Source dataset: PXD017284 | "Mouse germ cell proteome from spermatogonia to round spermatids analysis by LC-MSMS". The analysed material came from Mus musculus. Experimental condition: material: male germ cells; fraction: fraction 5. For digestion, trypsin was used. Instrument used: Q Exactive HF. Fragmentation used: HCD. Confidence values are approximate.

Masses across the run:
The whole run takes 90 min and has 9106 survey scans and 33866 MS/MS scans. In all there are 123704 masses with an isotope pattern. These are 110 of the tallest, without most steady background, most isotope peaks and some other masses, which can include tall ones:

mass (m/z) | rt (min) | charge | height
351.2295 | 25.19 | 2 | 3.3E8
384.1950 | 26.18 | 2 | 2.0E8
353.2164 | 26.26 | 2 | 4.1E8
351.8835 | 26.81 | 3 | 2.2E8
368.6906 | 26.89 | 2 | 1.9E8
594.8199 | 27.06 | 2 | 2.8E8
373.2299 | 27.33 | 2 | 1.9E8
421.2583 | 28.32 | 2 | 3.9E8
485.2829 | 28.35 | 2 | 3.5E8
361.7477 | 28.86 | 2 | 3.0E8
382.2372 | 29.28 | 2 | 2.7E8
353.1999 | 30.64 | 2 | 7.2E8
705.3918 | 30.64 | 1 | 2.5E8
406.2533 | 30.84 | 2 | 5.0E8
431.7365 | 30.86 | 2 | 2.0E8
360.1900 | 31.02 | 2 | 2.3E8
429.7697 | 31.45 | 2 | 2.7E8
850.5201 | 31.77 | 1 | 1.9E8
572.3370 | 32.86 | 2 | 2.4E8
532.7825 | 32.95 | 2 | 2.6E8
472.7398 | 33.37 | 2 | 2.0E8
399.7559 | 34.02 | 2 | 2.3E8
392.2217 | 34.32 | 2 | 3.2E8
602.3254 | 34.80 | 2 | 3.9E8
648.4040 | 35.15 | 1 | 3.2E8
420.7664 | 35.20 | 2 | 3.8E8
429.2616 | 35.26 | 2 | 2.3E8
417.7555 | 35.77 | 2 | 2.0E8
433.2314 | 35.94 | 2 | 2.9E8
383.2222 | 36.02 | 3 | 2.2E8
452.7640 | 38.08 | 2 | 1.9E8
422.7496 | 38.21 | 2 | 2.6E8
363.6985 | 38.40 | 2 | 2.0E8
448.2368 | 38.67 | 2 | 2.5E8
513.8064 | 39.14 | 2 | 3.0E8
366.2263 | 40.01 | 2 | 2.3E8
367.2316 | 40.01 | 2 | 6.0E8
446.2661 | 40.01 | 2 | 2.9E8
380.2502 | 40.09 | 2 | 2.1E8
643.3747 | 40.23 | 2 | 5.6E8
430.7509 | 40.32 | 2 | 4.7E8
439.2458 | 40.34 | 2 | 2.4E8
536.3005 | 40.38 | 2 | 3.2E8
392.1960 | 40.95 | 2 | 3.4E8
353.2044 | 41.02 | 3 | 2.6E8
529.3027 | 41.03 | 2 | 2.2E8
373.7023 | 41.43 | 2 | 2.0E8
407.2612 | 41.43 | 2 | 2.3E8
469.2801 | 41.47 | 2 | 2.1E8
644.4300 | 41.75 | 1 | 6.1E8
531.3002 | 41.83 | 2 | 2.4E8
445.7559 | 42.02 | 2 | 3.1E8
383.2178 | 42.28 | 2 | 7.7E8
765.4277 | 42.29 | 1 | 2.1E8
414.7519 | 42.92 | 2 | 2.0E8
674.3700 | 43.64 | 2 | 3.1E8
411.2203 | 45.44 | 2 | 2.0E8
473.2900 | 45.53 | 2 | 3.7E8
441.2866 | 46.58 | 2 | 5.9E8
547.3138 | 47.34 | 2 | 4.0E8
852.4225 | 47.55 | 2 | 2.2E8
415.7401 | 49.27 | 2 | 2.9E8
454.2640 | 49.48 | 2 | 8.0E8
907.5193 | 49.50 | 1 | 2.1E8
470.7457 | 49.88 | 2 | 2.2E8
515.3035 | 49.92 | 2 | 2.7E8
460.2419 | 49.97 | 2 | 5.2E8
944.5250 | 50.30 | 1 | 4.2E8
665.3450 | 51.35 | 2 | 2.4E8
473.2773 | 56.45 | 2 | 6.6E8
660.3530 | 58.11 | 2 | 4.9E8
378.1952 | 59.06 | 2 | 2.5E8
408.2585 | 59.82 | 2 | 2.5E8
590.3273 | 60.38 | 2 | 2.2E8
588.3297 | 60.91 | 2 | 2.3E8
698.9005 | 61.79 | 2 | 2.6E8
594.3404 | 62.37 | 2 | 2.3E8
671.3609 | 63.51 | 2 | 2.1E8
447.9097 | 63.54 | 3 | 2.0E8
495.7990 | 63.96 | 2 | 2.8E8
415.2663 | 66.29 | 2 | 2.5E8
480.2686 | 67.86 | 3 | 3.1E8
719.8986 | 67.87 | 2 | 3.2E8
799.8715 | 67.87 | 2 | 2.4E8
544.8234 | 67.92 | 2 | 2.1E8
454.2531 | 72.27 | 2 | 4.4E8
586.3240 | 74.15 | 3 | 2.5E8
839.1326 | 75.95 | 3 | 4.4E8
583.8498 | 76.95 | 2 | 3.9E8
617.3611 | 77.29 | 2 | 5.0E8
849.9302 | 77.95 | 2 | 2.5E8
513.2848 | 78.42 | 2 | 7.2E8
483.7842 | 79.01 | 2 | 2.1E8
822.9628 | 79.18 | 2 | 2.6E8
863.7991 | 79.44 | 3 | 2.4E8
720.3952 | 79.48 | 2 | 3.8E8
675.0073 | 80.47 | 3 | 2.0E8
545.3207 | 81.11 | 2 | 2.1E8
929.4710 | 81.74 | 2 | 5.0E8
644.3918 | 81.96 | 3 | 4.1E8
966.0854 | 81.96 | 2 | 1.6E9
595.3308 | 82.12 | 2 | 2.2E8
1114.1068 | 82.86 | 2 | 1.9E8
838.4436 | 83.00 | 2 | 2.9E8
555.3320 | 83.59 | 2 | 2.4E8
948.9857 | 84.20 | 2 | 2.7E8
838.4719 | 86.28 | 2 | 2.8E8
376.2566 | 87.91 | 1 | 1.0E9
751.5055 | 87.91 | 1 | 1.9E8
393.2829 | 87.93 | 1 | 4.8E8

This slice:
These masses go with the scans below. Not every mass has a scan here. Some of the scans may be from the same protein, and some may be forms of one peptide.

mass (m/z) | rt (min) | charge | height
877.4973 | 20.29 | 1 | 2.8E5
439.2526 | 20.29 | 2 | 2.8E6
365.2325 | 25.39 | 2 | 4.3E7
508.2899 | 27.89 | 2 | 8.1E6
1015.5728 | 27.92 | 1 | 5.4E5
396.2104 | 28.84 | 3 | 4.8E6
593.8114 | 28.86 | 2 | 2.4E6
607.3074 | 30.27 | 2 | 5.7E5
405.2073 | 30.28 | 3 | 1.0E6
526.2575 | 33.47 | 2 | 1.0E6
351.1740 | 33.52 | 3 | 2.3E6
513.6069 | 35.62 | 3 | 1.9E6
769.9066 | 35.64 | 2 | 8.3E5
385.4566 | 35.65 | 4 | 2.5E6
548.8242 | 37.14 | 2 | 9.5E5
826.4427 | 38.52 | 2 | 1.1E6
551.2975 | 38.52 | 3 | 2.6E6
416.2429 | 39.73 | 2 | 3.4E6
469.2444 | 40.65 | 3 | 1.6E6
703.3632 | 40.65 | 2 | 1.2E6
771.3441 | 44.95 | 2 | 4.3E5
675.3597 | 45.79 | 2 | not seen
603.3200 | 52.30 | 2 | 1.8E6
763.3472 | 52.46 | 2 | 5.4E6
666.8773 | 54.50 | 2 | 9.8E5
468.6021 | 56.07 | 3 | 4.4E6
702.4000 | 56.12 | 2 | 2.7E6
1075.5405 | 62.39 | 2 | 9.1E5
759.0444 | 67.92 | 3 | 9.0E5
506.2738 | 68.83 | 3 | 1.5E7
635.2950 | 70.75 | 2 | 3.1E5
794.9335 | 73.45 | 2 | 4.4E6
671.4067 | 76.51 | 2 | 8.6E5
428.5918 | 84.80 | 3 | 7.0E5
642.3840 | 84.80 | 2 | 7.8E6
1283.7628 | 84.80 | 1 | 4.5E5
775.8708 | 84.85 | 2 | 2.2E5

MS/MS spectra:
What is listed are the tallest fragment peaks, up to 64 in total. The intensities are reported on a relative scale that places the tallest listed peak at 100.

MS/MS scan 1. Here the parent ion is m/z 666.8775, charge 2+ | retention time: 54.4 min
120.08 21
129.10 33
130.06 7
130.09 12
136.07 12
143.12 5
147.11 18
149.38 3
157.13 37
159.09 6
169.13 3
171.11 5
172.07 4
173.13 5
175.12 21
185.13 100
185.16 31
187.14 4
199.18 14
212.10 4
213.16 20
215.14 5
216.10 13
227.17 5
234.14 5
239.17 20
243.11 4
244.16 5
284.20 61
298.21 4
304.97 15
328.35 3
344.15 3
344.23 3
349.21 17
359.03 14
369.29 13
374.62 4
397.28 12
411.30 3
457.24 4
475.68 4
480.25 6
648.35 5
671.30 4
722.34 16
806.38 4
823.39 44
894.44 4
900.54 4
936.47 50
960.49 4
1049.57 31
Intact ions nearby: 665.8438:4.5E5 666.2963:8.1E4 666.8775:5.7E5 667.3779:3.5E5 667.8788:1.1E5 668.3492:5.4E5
Peak identities: 129.10 (y1-H2O); 130.09 (y1-NH3); 143.12 (internal AV-CO); 147.11 (y1); 157.13 (a2); 171.11 (internal AV); 185.13 (b2); 185.16 (internal VI-CO); 187.14 (internal LT-CO); 199.18 (internal IL-CO); 213.16 (internal VI); 215.14 (internal LT); 216.10 (internal TN); 227.17 (internal IL); 243.11 (internal NQ); 284.20 (b3); 344.15 (internal TNQ); 349.21 (y3); 369.29 (a4); 397.28 (b4); 457.24 (internal LTNQ); 480.25 (y4); 722.34 (y6); 806.38 (y7-NH3); 823.39 (y7); 936.47 (y8); 1049.57 (y9)
Assignment: LAVILTNQMTTK - confident, 99%
From: DNA repair protein RAD51 homolog 3 (Rad51c, Q924H5)

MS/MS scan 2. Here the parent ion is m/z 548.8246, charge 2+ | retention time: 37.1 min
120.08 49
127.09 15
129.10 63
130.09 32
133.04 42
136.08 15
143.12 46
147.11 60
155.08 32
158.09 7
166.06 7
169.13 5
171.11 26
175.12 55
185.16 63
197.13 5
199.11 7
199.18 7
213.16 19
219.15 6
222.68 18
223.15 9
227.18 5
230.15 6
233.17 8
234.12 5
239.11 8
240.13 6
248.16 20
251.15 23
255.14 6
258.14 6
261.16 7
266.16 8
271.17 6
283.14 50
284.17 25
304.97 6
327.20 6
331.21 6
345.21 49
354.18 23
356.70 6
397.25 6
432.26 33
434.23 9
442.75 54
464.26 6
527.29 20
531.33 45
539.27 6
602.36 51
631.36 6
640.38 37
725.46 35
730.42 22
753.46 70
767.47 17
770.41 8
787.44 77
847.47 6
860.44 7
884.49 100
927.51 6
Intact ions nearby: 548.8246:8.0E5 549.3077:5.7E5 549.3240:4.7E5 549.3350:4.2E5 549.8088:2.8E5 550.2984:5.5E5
Peak identities: 158.09 (y1-NH3); 175.12 (y1); 185.16 (a2); 213.16 (b2); 240.13 (internal VTG-H2O); 258.14 (internal VTG); 283.14 (internal PGQ); 331.21 (y3); 354.18 (internal PGQA); 356.70 (y7-H2O++); 432.26 (y4); 434.23 (y9-NH3++); 442.75 (y9++); 531.33 (y5); 602.36 (y6); 730.42 (y7); 770.41 (y8-NH3); 787.44 (y8); 884.49 (y9)
Assignment: VLPGQAVTGVR - confident, 99%
From: Endonuclease 8-like 3 (Neil3, Q8K203)

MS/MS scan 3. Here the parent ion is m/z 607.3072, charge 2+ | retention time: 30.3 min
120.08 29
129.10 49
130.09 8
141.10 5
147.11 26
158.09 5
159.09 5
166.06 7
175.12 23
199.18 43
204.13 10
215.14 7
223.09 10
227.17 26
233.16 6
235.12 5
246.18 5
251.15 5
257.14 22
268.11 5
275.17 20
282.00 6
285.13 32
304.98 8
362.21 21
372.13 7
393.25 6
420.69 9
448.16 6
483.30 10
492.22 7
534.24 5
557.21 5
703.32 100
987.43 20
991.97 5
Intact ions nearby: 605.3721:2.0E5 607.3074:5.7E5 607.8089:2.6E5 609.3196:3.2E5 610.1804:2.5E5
Peak identities: 120.08 (F immonium); 129.10 (y1-H2O); 130.09 (y1-NH3); 147.11 (y1); 199.18 (a2); 227.17 (b2); 235.12 (internal HP); 257.14 (internal FH-CO); 275.17 (y2); 285.13 (internal FH); 372.13 (internal PNC(+57.02)); 420.69 (y7++); 492.22 (y4); 557.21 (internal PNC(+57.02)GQ); 703.32 (y6); 987.43 (y8)
Assignment: LLFHPNC(+57.02)GQK - confident, 99%
From: Neuralized-like protein 4 (Neurl4, Q5NCX5)

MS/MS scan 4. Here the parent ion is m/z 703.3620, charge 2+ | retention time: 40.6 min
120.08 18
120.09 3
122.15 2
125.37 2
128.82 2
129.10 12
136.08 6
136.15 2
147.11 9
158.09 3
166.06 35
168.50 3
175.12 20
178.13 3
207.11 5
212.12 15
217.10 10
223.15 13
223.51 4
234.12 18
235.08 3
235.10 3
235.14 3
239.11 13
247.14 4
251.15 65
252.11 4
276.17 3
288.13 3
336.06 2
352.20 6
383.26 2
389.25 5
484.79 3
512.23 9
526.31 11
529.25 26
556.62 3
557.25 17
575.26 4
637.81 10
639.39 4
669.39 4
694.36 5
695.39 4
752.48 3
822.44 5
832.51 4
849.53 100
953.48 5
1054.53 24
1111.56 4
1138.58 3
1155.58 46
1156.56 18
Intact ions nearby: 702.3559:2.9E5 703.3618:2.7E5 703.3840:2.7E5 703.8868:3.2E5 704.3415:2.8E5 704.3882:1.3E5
Peak identities: 136.08 (Y immonium); 158.09 (y1-NH3); 175.12 (y1); 223.15 (a2); 251.15 (b2); 352.20 (b3); 637.81 (y11-H2O++); 694.36 (parent-H2O++); 822.44 (y7); 953.48 (y8); 1054.53 (y9); 1155.58 (y10)
Assignment: IHTTMSGYQVLR - fairly confident, 90%
From: Nucleolar protein 6 (Nol6, Q8R5K4)

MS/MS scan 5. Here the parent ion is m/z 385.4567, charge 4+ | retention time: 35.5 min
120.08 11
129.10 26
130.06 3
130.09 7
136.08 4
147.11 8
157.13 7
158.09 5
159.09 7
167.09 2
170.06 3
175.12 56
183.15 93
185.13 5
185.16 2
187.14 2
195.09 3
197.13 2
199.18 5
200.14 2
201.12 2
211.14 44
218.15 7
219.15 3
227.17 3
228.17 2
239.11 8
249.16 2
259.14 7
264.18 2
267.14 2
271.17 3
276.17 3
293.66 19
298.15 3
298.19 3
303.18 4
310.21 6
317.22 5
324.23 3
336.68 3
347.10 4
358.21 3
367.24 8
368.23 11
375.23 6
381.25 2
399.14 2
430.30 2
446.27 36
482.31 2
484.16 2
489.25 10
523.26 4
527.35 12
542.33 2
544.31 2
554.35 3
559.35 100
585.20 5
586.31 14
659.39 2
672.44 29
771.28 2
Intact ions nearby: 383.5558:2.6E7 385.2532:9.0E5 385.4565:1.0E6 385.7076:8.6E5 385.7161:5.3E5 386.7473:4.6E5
Peak identities: 129.10 (y1-H2O); 130.09 (y1-NH3); 147.11 (y1); 159.09 (W immonium); 187.14 (a2); 197.13 (b2-H2O); 200.14 (y2-H2O); 201.12 (y2-NH3); 218.15 (y2); 264.18 (y5++); 317.22 (y3); 430.30 (y4); 527.35 (y5)
Assignment: LTHC(+57.02)ADWKPLVAK - fairly confident, 90%
From: Tudor and KH domain-containing protein (Tdrkh, Q80VL1)

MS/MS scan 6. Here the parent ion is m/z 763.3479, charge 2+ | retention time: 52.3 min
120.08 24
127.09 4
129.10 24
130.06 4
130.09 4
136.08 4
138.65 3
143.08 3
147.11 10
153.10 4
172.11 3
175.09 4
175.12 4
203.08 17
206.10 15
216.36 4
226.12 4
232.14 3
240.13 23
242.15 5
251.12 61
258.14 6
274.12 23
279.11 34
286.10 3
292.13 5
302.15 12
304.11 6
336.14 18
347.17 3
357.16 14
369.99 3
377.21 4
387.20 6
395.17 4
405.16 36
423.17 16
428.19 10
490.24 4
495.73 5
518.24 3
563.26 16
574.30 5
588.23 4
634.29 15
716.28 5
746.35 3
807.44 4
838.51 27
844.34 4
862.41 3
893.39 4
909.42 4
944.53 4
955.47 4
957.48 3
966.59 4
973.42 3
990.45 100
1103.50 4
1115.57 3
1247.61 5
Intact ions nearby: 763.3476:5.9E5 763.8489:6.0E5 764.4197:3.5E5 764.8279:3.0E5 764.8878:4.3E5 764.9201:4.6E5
Peak identities: 120.08 (F immonium); 129.10 (y1-H2O); 130.09 (y1-NH3); 147.11 (y1); 251.12 (a2); 258.14 (y2-NH3); 274.12 (internal FGS-H2O); 279.11 (b2); 292.13 (internal FGS); 336.14 (b3); 357.16 (internal PMQ); 395.17 (a4); 405.16 (b4-H2O); 423.17 (b4); 428.19 (internal PMQA); 495.73 (y8++); 518.24 (b5-H2O); 563.26 (y4); 634.29 (y5); 716.28 (internal PMQAC(+57.02)Q); 893.39 (y7); 973.42 (y8-NH3); 990.45 (y8)
Assignment: MFGSIPMQAC(+57.02)QQK - confident, 99%
From: Zinc finger CCHC domain-containing protein 8 (Zcchc8, Q9CYA6)

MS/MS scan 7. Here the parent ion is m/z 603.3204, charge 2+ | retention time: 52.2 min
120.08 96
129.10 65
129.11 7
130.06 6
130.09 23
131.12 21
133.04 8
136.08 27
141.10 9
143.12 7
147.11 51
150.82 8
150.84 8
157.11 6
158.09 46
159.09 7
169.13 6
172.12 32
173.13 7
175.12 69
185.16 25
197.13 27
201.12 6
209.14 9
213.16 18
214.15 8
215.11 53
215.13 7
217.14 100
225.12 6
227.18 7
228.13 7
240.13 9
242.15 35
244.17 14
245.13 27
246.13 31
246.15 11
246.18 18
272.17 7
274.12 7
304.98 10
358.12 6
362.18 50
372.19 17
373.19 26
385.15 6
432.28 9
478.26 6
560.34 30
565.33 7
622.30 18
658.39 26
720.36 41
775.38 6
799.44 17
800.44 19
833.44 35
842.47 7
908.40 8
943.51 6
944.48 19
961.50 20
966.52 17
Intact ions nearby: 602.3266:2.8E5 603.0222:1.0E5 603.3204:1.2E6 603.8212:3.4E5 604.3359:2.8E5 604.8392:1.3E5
Peak identities: 129.10 (y1-H2O); 130.09 (y1-NH3); 133.04 (C(cam) immonium); 147.11 (y1); 217.14 (a2); 245.13 (b2); 246.18 (y2); 373.19 (b3); 432.28 (y4); 560.34 (y6); 720.36 (y7); 833.44 (y8); 943.51 (y9-H2O); 944.48 (y9-NH3); 961.50 (y9)
Assignment: MLQLC(+57.02)GASVVK - confident, 99%
From: Breast cancer type 1 susceptibility protein homolog (Brca1, P48754)

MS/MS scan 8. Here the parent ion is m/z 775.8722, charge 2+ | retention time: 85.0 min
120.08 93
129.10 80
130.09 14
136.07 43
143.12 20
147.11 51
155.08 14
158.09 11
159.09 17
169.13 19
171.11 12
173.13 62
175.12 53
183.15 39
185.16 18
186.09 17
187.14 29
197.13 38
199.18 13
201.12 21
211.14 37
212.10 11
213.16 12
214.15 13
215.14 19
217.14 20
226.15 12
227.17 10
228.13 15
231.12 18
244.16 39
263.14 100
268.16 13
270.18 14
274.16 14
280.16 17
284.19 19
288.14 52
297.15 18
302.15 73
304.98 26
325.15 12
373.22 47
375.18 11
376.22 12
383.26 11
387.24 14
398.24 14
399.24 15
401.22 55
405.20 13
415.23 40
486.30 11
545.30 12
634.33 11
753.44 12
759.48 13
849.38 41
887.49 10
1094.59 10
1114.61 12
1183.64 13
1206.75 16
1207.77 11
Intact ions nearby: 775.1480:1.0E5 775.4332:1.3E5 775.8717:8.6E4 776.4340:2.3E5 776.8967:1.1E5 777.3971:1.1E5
Peak identities: no ion series assigned
Assignment: unknown

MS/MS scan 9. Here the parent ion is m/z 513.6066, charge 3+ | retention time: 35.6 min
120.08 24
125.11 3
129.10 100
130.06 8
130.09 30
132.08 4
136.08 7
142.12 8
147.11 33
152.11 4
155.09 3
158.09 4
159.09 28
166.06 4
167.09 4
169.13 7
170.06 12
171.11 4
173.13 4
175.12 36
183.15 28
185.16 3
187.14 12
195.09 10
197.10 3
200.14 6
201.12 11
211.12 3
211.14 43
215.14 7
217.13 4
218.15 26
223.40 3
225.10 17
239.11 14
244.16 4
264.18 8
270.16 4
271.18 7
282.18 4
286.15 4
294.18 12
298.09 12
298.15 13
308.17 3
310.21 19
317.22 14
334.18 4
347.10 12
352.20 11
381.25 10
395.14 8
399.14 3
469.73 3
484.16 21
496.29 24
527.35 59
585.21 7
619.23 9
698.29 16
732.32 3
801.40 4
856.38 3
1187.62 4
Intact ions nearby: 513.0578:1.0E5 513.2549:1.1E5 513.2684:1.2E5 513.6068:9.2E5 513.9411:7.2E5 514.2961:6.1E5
The same neutral mass as scan 5, at another charge and at about the same time. The peaks in common include scan 5's y1, y2, y3, y5 and y5++.
Peak identities: 129.10 (y1-H2O); 130.09 (y1-NH3); 147.11 (y1); 159.09 (W immonium); 187.14 (a2); 200.14 (y2-H2O); 201.12 (y2-NH3); 215.14 (b2); 218.15 (y2); 264.18 (y5++); 310.21 (internal PLV); 317.22 (y3); 334.18 (b3-H2O); 347.10 (internal C(+57.02)AD); 352.20 (b3); 381.25 (internal PLVA); 399.14 (internal THC(+57.02)); 484.16 (internal HC(+57.02)AD); 527.35 (y5); 698.29 (b6); 1187.62 (y10)
Assignment: LTHC(+57.02)ADWKPLVAK - confident, 99%
From: Tudor and KH domain-containing protein (Tdrkh, Q80VL1)

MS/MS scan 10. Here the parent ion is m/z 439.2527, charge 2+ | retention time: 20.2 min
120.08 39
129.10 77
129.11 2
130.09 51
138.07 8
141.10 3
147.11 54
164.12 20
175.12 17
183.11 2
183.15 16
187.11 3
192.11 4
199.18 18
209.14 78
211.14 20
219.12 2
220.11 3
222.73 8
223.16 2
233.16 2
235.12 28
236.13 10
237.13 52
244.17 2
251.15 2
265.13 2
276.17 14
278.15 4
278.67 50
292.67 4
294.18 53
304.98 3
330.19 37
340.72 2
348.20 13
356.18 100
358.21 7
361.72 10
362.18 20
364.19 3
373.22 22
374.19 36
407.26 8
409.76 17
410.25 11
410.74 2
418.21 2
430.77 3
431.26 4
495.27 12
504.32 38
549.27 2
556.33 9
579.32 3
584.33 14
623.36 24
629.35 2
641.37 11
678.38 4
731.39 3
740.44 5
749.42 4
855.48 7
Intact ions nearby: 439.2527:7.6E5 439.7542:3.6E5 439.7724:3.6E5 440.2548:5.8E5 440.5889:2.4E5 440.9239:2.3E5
Peak identities: 120.08 (F immonium); 129.10 (y1-H2O); 130.09 (y1-NH3); 147.11 (y1); 183.15 (internal PL-CO); 209.14 (a2); 211.14 (internal PL); 219.12 (b2-H2O); 235.12 (internal HP); 236.13 (b4++); 237.13 (b2); 276.17 (y2-H2O); 292.67 (b5++); 294.18 (y2); 348.20 (internal HPL); 356.18 (b3-H2O); 358.21 (internal PLF); 374.19 (b3); 407.26 (y3); 495.27 (internal HPLF); 504.32 (y4); 556.33 (a5); 584.33 (b5); 641.37 (y5); 731.39 (b6); 740.44 (y6)
Assignment: HVHPLFK - confident, 99%
From: General transcription and DNA repair factor IIH helicase/translocase subunit XPB (Ercc3, P49135)

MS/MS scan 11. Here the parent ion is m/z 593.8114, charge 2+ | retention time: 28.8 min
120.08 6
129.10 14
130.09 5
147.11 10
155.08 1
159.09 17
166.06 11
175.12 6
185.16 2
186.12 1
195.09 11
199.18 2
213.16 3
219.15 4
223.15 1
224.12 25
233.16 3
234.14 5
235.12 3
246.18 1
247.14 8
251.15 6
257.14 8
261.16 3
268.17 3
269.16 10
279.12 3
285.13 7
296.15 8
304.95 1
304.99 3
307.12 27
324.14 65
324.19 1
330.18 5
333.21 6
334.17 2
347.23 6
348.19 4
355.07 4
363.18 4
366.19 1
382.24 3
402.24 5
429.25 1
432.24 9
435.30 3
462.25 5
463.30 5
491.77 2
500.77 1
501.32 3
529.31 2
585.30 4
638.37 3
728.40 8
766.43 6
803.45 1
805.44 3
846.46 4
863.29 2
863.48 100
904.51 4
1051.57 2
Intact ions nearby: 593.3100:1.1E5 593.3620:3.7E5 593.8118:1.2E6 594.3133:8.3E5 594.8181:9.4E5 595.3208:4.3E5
Peak identities: 155.08 (internal PG); 159.09 (W immonium); 175.12 (y1); 235.12 (internal HP); 296.15 (a2); 324.14 (b2); 363.18 (internal HPGA); 402.24 (y4); 432.24 (y9++); 462.25 (internal PGAHV); 500.77 (y10++); 501.32 (y5); 585.30 (parent-NH3++); 638.37 (y6); 766.43 (y8); 846.46 (y9-NH3); 863.48 (y9)
Assignment: WHPGAHVGLGR - confident, 99%
From: Large ribosomal subunit protein bL27m (Mrpl27, Q99N92)

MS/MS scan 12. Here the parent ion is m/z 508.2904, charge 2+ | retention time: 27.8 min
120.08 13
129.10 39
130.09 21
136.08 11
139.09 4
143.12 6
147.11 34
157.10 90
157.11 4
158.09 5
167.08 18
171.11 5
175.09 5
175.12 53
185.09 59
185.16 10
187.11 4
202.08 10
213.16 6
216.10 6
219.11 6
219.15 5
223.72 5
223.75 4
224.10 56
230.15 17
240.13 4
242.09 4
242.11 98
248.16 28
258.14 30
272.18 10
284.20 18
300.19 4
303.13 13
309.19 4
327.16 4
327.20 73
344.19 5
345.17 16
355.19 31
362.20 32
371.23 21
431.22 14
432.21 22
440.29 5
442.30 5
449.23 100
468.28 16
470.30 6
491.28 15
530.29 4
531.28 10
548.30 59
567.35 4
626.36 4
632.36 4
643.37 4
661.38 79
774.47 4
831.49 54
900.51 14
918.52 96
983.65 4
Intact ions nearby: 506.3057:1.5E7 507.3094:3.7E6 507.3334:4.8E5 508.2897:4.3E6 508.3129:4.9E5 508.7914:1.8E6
Peak identities: 129.10 (y1-H2O); 130.09 (y1-NH3); 143.12 (internal GI-CO); 147.11 (y1); 157.10 (a2); 167.08 (b2-H2O); 171.11 (internal GI); 185.09 (b2); 185.16 (internal LV-CO); 187.11 (internal VS); 202.08 (internal SN); 213.16 (internal LV); 216.10 (internal NT); 224.10 (b3-H2O); 230.15 (y2-H2O); 240.13 (internal SGI-H2O); 242.11 (b3); 248.16 (y2); 258.14 (internal SGI); 284.20 (internal GIL); 300.19 (internal LVS); 303.13 (internal SNT); 327.20 (a4); 344.19 (y3-H2O); 345.17 (y3-NH3); 355.19 (b4); 362.20 (y3); 371.23 (internal SGIL); 431.22 (y4-H2O); 432.21 (y4-NH3); 440.29 (a5); 449.23 (y4); 468.28 (b5); 530.29 (y5-H2O); 548.30 (y5); 567.35 (b6); 643.37 (y6-H2O); 661.38 (y6); 774.47 (y7); 831.49 (y8); 900.51 (y9-H2O); 918.52 (y9)
Assignment: PSGILVSNTK - confident, 99%
From: Zinc finger CCHC domain-containing protein 8 (Zcchc8, Q9CYA6)

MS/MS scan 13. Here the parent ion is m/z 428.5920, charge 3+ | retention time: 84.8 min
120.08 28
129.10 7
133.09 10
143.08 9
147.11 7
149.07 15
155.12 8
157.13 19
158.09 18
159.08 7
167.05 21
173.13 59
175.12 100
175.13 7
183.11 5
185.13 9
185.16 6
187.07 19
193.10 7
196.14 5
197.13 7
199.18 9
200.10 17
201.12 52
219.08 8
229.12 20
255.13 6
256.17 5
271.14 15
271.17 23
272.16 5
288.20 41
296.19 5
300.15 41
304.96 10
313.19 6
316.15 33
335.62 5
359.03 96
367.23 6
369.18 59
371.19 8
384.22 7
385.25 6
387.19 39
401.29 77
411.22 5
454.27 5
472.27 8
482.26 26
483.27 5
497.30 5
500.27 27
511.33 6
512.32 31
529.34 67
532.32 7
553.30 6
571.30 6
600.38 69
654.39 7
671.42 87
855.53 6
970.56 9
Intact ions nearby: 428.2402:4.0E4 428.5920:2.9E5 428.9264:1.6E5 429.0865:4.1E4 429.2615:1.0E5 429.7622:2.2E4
Peak identities: 143.08 (internal AA); 157.13 (internal AI-CO); 158.09 (y1-NH3); 159.08 (internal DA-CO); 173.13 (a2); 175.12 (y1); 183.11 (b2-H2O); 185.13 (internal AI); 187.07 (internal DA); 200.10 (internal AQ); 201.12 (b2); 229.12 (internal ID); 271.14 (internal AAQ); 271.17 (y2-NH3); 288.20 (y2); 296.19 (b3-H2O); 300.15 (internal IDA); 313.19 (internal AQL); 316.15 (internal SID); 371.19 (internal DAIA); 387.19 (internal SIDA); 401.29 (y3); 411.22 (b4-H2O); 472.27 (a5); 482.26 (b5-H2O); 500.27 (b5); 511.33 (y4-H2O); 512.32 (y4-NH3); 529.34 (y4); 600.38 (y5); 654.39 (y6-NH3); 671.42 (y6); 855.53 (y8); 970.56 (y9)
Assignment: LSIDAIAAQLLR - confident, 99%
From: RAB11-binding protein RELCH (Relch, Q148V7)

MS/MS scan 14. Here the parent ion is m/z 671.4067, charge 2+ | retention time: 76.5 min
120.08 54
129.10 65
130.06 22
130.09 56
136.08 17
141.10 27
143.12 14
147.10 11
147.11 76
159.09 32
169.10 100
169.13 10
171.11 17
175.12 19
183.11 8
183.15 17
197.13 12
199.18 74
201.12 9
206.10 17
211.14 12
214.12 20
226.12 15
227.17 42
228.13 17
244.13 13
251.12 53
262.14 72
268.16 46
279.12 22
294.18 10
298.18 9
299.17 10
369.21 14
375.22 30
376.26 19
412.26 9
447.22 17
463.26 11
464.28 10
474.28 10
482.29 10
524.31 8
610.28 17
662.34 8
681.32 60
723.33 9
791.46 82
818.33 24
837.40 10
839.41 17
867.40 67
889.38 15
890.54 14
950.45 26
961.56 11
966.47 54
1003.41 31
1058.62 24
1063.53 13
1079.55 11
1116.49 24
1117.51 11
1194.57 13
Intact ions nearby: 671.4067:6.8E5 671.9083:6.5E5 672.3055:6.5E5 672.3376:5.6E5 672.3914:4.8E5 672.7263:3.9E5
Peak identities: 129.10 (y1-H2O); 130.09 (y1-NH3); 136.08 (Y immonium); 143.12 (a2); 147.11 (y1); 171.11 (b2); 524.31 (y4); 791.46 (y7); 890.54 (y8); 961.56 (y9); 1058.62 (y10)
Assignment: LGLPAVPAVTLYK - confident, 99%
From: Pyridoxal-dependent decarboxylase domain-containing protein 1 (Pdxdc1, Q99K01)

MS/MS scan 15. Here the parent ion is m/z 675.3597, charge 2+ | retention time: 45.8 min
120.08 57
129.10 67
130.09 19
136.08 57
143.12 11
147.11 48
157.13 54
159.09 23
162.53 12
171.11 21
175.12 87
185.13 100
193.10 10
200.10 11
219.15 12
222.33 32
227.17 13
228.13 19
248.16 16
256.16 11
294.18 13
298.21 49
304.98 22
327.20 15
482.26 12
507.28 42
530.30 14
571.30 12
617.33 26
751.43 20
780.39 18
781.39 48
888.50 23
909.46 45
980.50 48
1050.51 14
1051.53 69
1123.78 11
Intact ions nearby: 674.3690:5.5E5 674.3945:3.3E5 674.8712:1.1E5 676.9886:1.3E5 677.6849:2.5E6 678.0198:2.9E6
Peak identities: 120.08 (F immonium); 129.10 (y1-H2O); 130.09 (y1-NH3); 136.08 (Y immonium); 143.12 (a2); 147.11 (y1); 171.11 (b2); 228.13 (b3); 248.16 (y2); 482.26 (y4); 751.43 (y7); 888.50 (y8)
Assignment: VAGYAHGLVFSTK - confident, 99%
From: Neuralized-like protein 4 (Neurl4, Q5NCX5)

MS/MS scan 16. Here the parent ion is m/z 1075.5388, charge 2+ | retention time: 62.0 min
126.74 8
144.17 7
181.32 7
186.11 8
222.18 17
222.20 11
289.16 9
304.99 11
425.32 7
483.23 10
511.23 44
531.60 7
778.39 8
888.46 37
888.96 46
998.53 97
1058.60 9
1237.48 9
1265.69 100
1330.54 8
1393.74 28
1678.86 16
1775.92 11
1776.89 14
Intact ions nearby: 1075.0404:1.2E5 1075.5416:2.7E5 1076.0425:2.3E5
Peak identities: 289.16 (y3); 511.23 (internal PPGMGA); 888.46 (y21++); 888.96 (y21++ isotope); 998.53 (y12); 1265.69 (y15); 1393.74 (y17); 1678.86 (y20); 1775.92 (y21)
Assignment: QSGTPPGMGAPGIPGASIVGGAGGR isolated at M+1 - fairly confident, 90%
From: RAB11-binding protein RELCH (Relch, Q148V7)

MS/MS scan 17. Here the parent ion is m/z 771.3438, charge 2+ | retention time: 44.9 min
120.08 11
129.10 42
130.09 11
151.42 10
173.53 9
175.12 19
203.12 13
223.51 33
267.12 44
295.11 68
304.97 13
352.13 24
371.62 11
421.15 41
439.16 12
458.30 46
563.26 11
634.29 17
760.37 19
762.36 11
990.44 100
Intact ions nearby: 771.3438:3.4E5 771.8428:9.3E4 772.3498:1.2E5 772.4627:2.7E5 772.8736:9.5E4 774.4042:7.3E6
Against scan 6, the neutral mass is about 15.99 Da heavier. Shared peaks include scan 6's y4, y5 and y8. Shifted by that mass: that scan's b2 to 295.11, b3 to 352.13, b4 to 439.16.
Peak identities: 120.08 (F immonium); 129.10 (y1-H2O); 130.09 (y1-NH3); 267.12 (a2); 295.11 (b2); 352.13 (b3); 421.15 (b4-H2O); 439.16 (b4); 563.26 (y4); 634.29 (y5); 990.44 (y8)
Assignment: M(+15.99)FGSIPMQAC(+57.02)QQK - confident, 99%
From: Zinc finger CCHC domain-containing protein 8 (Zcchc8, Q9CYA6)

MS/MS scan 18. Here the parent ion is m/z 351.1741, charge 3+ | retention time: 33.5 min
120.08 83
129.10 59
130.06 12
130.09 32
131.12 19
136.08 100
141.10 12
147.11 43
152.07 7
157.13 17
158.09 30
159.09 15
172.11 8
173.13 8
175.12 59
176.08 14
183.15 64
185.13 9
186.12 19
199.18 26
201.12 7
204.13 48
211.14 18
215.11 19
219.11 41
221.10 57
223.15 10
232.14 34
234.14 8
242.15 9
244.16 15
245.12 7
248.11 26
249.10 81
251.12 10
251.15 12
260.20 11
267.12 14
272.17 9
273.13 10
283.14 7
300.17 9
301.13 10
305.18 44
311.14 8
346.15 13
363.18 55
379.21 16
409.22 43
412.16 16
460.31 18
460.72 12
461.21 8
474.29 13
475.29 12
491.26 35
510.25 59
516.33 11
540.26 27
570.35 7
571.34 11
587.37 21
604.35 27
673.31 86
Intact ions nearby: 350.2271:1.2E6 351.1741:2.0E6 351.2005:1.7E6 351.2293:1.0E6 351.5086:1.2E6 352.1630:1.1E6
Peak identities: 120.08 (F immonium); 136.08 (Y immonium); 158.09 (y1-NH3); 175.12 (y1); 215.11 (y2-NH3); 232.14 (y2); 242.15 (b2); 346.15 (y3-NH3); 363.18 (y3); 379.21 (b3); 510.25 (y4); 673.31 (y5)
Assignment: LQHYFMGR - confident, 99%
From: IQ calmodulin-binding motif-containing protein 1 (Iqcb1, Q8BP00)

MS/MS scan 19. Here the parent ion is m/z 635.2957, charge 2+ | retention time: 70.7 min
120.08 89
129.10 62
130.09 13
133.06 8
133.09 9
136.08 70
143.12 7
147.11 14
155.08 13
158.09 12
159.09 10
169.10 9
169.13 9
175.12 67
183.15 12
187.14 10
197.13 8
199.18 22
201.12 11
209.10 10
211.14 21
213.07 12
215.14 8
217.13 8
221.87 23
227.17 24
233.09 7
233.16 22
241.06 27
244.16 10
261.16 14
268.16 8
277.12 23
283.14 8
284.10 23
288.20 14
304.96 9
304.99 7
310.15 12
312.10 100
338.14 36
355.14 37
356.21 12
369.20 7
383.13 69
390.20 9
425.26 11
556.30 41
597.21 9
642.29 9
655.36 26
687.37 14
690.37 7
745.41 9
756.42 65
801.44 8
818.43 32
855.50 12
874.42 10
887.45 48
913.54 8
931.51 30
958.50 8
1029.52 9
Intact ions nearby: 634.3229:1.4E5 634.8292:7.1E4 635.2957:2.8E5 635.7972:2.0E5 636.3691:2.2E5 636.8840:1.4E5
Peak identities: 158.09 (y1-NH3); 175.12 (y1); 213.07 (a2); 241.06 (b2); 284.10 (a3); 288.20 (y2); 312.10 (b3); 355.14 (a4); 383.13 (b4); 425.26 (y3); 556.30 (y4); 597.21 (b6-H2O); 655.36 (y5); 756.42 (y6); 887.45 (y7); 958.50 (y8); 1029.52 (y9)
Assignment: C(+39.99)PAAMTVMHLR - leaning, 75%
From: Polycomb complex protein BMI-1 (Bmi1, P25916), if the peptide is right

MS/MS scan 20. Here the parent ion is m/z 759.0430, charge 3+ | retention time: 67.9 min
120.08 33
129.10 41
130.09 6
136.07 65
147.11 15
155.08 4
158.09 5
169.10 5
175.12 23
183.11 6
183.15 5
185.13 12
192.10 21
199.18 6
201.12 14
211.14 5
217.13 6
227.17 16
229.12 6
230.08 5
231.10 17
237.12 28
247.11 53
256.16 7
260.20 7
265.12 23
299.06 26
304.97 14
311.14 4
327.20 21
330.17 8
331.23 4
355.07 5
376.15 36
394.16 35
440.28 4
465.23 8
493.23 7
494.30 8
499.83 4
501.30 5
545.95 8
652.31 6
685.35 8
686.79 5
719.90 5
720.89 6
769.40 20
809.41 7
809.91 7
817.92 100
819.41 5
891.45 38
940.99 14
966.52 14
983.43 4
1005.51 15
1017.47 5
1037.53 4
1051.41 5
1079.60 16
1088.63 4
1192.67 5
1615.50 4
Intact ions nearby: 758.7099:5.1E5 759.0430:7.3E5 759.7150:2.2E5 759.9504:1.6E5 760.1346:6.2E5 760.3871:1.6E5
Peak identities: 120.08 (F immonium); 136.07 (Y immonium); 158.09 (y1-NH3); 169.10 (internal PA); 175.12 (y1); 201.12 (internal EV-CO); 229.12 (internal EV); 231.10 (internal TE); 237.12 (a2); 247.11 (b2-H2O); 265.12 (b2); 311.14 (internal FY); 330.17 (internal TEV); 376.15 (b3-H2O); 394.16 (b3); 465.23 (a4); 493.23 (b4); 685.35 (y11++); 769.40 (y13++); 809.41 (y14-NH3++); 809.91 (y14-NH3++ isotope); 817.92 (y14++); 891.45 (y15++); 940.99 (y16++); 1005.51 (y17++); 1017.47 (y8)
Assignment: YTEVFPPAPVRPAYSFYNR isolated at M+1 - confident, 99%
From: Nucleolar protein 6 (Nol6, Q8R5K4)

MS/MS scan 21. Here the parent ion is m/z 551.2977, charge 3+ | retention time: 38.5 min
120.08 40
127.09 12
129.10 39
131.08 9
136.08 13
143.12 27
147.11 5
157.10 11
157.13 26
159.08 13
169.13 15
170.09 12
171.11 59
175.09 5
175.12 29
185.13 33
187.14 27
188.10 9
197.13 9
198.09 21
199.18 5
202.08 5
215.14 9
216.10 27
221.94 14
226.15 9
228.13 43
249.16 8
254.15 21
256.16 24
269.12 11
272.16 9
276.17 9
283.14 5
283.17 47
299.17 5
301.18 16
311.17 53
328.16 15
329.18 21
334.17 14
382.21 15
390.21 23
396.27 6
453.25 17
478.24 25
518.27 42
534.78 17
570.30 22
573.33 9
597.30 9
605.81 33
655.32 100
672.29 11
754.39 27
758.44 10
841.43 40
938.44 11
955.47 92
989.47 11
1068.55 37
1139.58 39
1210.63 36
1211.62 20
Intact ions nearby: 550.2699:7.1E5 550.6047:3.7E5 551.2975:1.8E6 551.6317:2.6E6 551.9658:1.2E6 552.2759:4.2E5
Peak identities: 131.08 (internal GT-CO); 143.12 (a2); 157.13 (internal IA-CO); 159.08 (internal GT); 171.11 (b2); 175.12 (y1); 185.13 (internal IA); 187.14 (internal TI-CO); 188.10 (internal NT-CO); 197.13 (internal TI-H2O); 198.09 (internal NT-H2O); 202.08 (internal NS); 215.14 (internal TI); 216.10 (internal NT); 228.13 (b3); 254.15 (internal GTI-H2O); 256.16 (internal IAA); 272.16 (internal GTI); 276.17 (y2); 299.17 (internal AIN); 301.18 (a4); 311.17 (b4-H2O); 328.16 (y5++); 329.18 (b4); 390.21 (y3); 478.24 (y8++); 518.27 (y4); 534.78 (y9++); 570.30 (y10++); 597.30 (y11-NH3++); 605.81 (y11++); 655.32 (y5); 754.39 (y6); 841.43 (y7); 938.44 (y8-NH3); 955.47 (y8); 1068.55 (y9); 1139.58 (y10); 1210.63 (y11)
Assignment: LGGTIAAINSVHQNTR - confident, 99%
From: Glycosyltransferase 8 domain-containing protein 1 (Glt8d1, Q6NSU3)

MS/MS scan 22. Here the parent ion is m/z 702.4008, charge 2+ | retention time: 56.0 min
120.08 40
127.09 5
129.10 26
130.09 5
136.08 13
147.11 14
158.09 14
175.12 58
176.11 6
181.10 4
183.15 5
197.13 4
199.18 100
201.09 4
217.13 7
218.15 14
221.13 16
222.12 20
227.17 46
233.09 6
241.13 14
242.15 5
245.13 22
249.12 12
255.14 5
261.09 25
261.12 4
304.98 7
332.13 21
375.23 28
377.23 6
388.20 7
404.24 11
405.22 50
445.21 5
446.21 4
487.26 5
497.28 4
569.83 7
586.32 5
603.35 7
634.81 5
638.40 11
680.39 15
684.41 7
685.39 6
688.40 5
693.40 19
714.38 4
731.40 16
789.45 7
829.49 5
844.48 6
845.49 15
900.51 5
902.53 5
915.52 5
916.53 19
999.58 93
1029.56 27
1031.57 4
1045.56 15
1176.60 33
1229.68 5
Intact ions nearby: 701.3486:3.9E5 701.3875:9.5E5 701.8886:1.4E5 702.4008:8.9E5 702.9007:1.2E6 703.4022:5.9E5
Peak identities: 120.08 (F immonium); 158.09 (y1-NH3); 175.12 (y1); 201.09 (internal AE); 221.13 (a2); 245.13 (y2-NH3); 249.12 (b2); 375.23 (y3); 377.23 (a3); 388.20 (b3-NH3); 405.22 (b3); 487.26 (y4-NH3); 569.83 (y10-NH3++); 688.40 (y6); 693.40 (parent-H2O++); 789.45 (y7); 829.49 (b7); 900.51 (b8); 902.53 (y8); 999.58 (y9); 1029.56 (b9); 1229.68 (b11)
Assignment: FTRPLTLAELSR - confident, 99%
From: Protein KTI12 homolog (Kti12, Q9D1R2)

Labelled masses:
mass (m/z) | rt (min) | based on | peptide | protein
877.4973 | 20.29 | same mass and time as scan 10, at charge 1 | HVHPLFK | Ercc3
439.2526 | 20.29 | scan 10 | HVHPLFK | Ercc3
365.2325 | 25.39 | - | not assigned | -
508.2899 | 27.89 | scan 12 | PSGILVSNTK | Zcchc8
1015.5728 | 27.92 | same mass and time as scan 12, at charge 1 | PSGILVSNTK | Zcchc8
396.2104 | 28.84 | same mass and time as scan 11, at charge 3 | WHPGAHVGLGR | Mrpl27
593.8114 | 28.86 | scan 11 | WHPGAHVGLGR | Mrpl27
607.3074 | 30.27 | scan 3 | LLFHPNC(+57.02)GQK | Neurl4
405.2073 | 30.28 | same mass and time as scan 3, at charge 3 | LLFHPNC(+57.02)GQK | Neurl4
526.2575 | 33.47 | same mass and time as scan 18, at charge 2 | LQHYFMGR | Iqcb1
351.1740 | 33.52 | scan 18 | LQHYFMGR | Iqcb1
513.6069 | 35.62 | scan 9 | LTHC(+57.02)ADWKPLVAK | Tdrkh
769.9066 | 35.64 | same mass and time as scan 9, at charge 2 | LTHC(+57.02)ADWKPLVAK | Tdrkh
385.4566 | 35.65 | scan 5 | LTHC(+57.02)ADWKPLVAK | Tdrkh
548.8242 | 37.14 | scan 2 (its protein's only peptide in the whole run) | VLPGQAVTGVR | Neil3 (rests on one peptide)
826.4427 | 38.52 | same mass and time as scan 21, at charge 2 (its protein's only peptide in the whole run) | LGGTIAAINSVHQNTR | Glt8d1 (rests on one peptide)
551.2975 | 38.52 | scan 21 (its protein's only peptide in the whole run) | LGGTIAAINSVHQNTR | Glt8d1 (rests on one peptide)
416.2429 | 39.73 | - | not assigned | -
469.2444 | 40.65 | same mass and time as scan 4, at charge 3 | IHTTMSGYQVLR | Nol6
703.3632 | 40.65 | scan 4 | IHTTMSGYQVLR | Nol6
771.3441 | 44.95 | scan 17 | M(+15.99)FGSIPMQAC(+57.02)QQK | Zcchc8
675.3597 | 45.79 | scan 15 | VAGYAHGLVFSTK | Neurl4
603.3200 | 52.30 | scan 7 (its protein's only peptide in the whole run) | MLQLC(+57.02)GASVVK | Brca1 (rests on one peptide)
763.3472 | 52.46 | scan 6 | MFGSIPMQAC(+57.02)QQK | Zcchc8
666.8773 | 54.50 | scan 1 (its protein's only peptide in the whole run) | LAVILTNQMTTK | Rad51c (rests on one peptide)
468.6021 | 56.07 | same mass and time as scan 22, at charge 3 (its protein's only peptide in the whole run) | FTRPLTLAELSR | Kti12 (rests on one peptide)
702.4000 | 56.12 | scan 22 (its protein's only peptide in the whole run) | FTRPLTLAELSR | Kti12 (rests on one peptide)
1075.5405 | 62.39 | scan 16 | QSGTPPGMGAPGIPGASIVGGAGGR isolated at M+1 | Relch
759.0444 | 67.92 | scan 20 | YTEVFPPAPVRPAYSFYNR isolated at M+1 | Nol6
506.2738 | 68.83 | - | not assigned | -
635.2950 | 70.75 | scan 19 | C(+39.99)PAAMTVMHLR (uncertain) | Bmi1, if the peptide is right
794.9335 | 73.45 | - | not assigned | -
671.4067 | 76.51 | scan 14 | LGLPAVPAVTLYK | Pdxdc1
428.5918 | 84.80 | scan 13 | LSIDAIAAQLLR | Relch
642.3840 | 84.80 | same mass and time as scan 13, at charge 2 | LSIDAIAAQLLR | Relch
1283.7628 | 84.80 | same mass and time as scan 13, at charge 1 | LSIDAIAAQLLR | Relch
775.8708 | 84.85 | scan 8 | not assigned | -

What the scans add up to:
- Scans 3 and 15: 2 peptides of Neuralized-like protein 4 (Neurl4, Q5NCX5). These scans cover residues 523-532 and 938-950 of its 1563 residues.
- Scans 4 and 20: 2 peptides of Nucleolar protein 6 (Nol6, Q8R5K4). These scans cover residues 371-382 and 701-719 of its 1152 residues.
- Scans 6, 12 and 17: 2 peptides of Zinc finger CCHC domain-containing protein 8 (Zcchc8, Q9CYA6). These scans cover residues 83-92 and 386-398 of its 709 residues.
- Scans 13 and 16: 2 peptides of RAB11-binding protein RELCH (Relch, Q148V7). These scans cover residues 92-103 and 140-164 of its 1216 residues.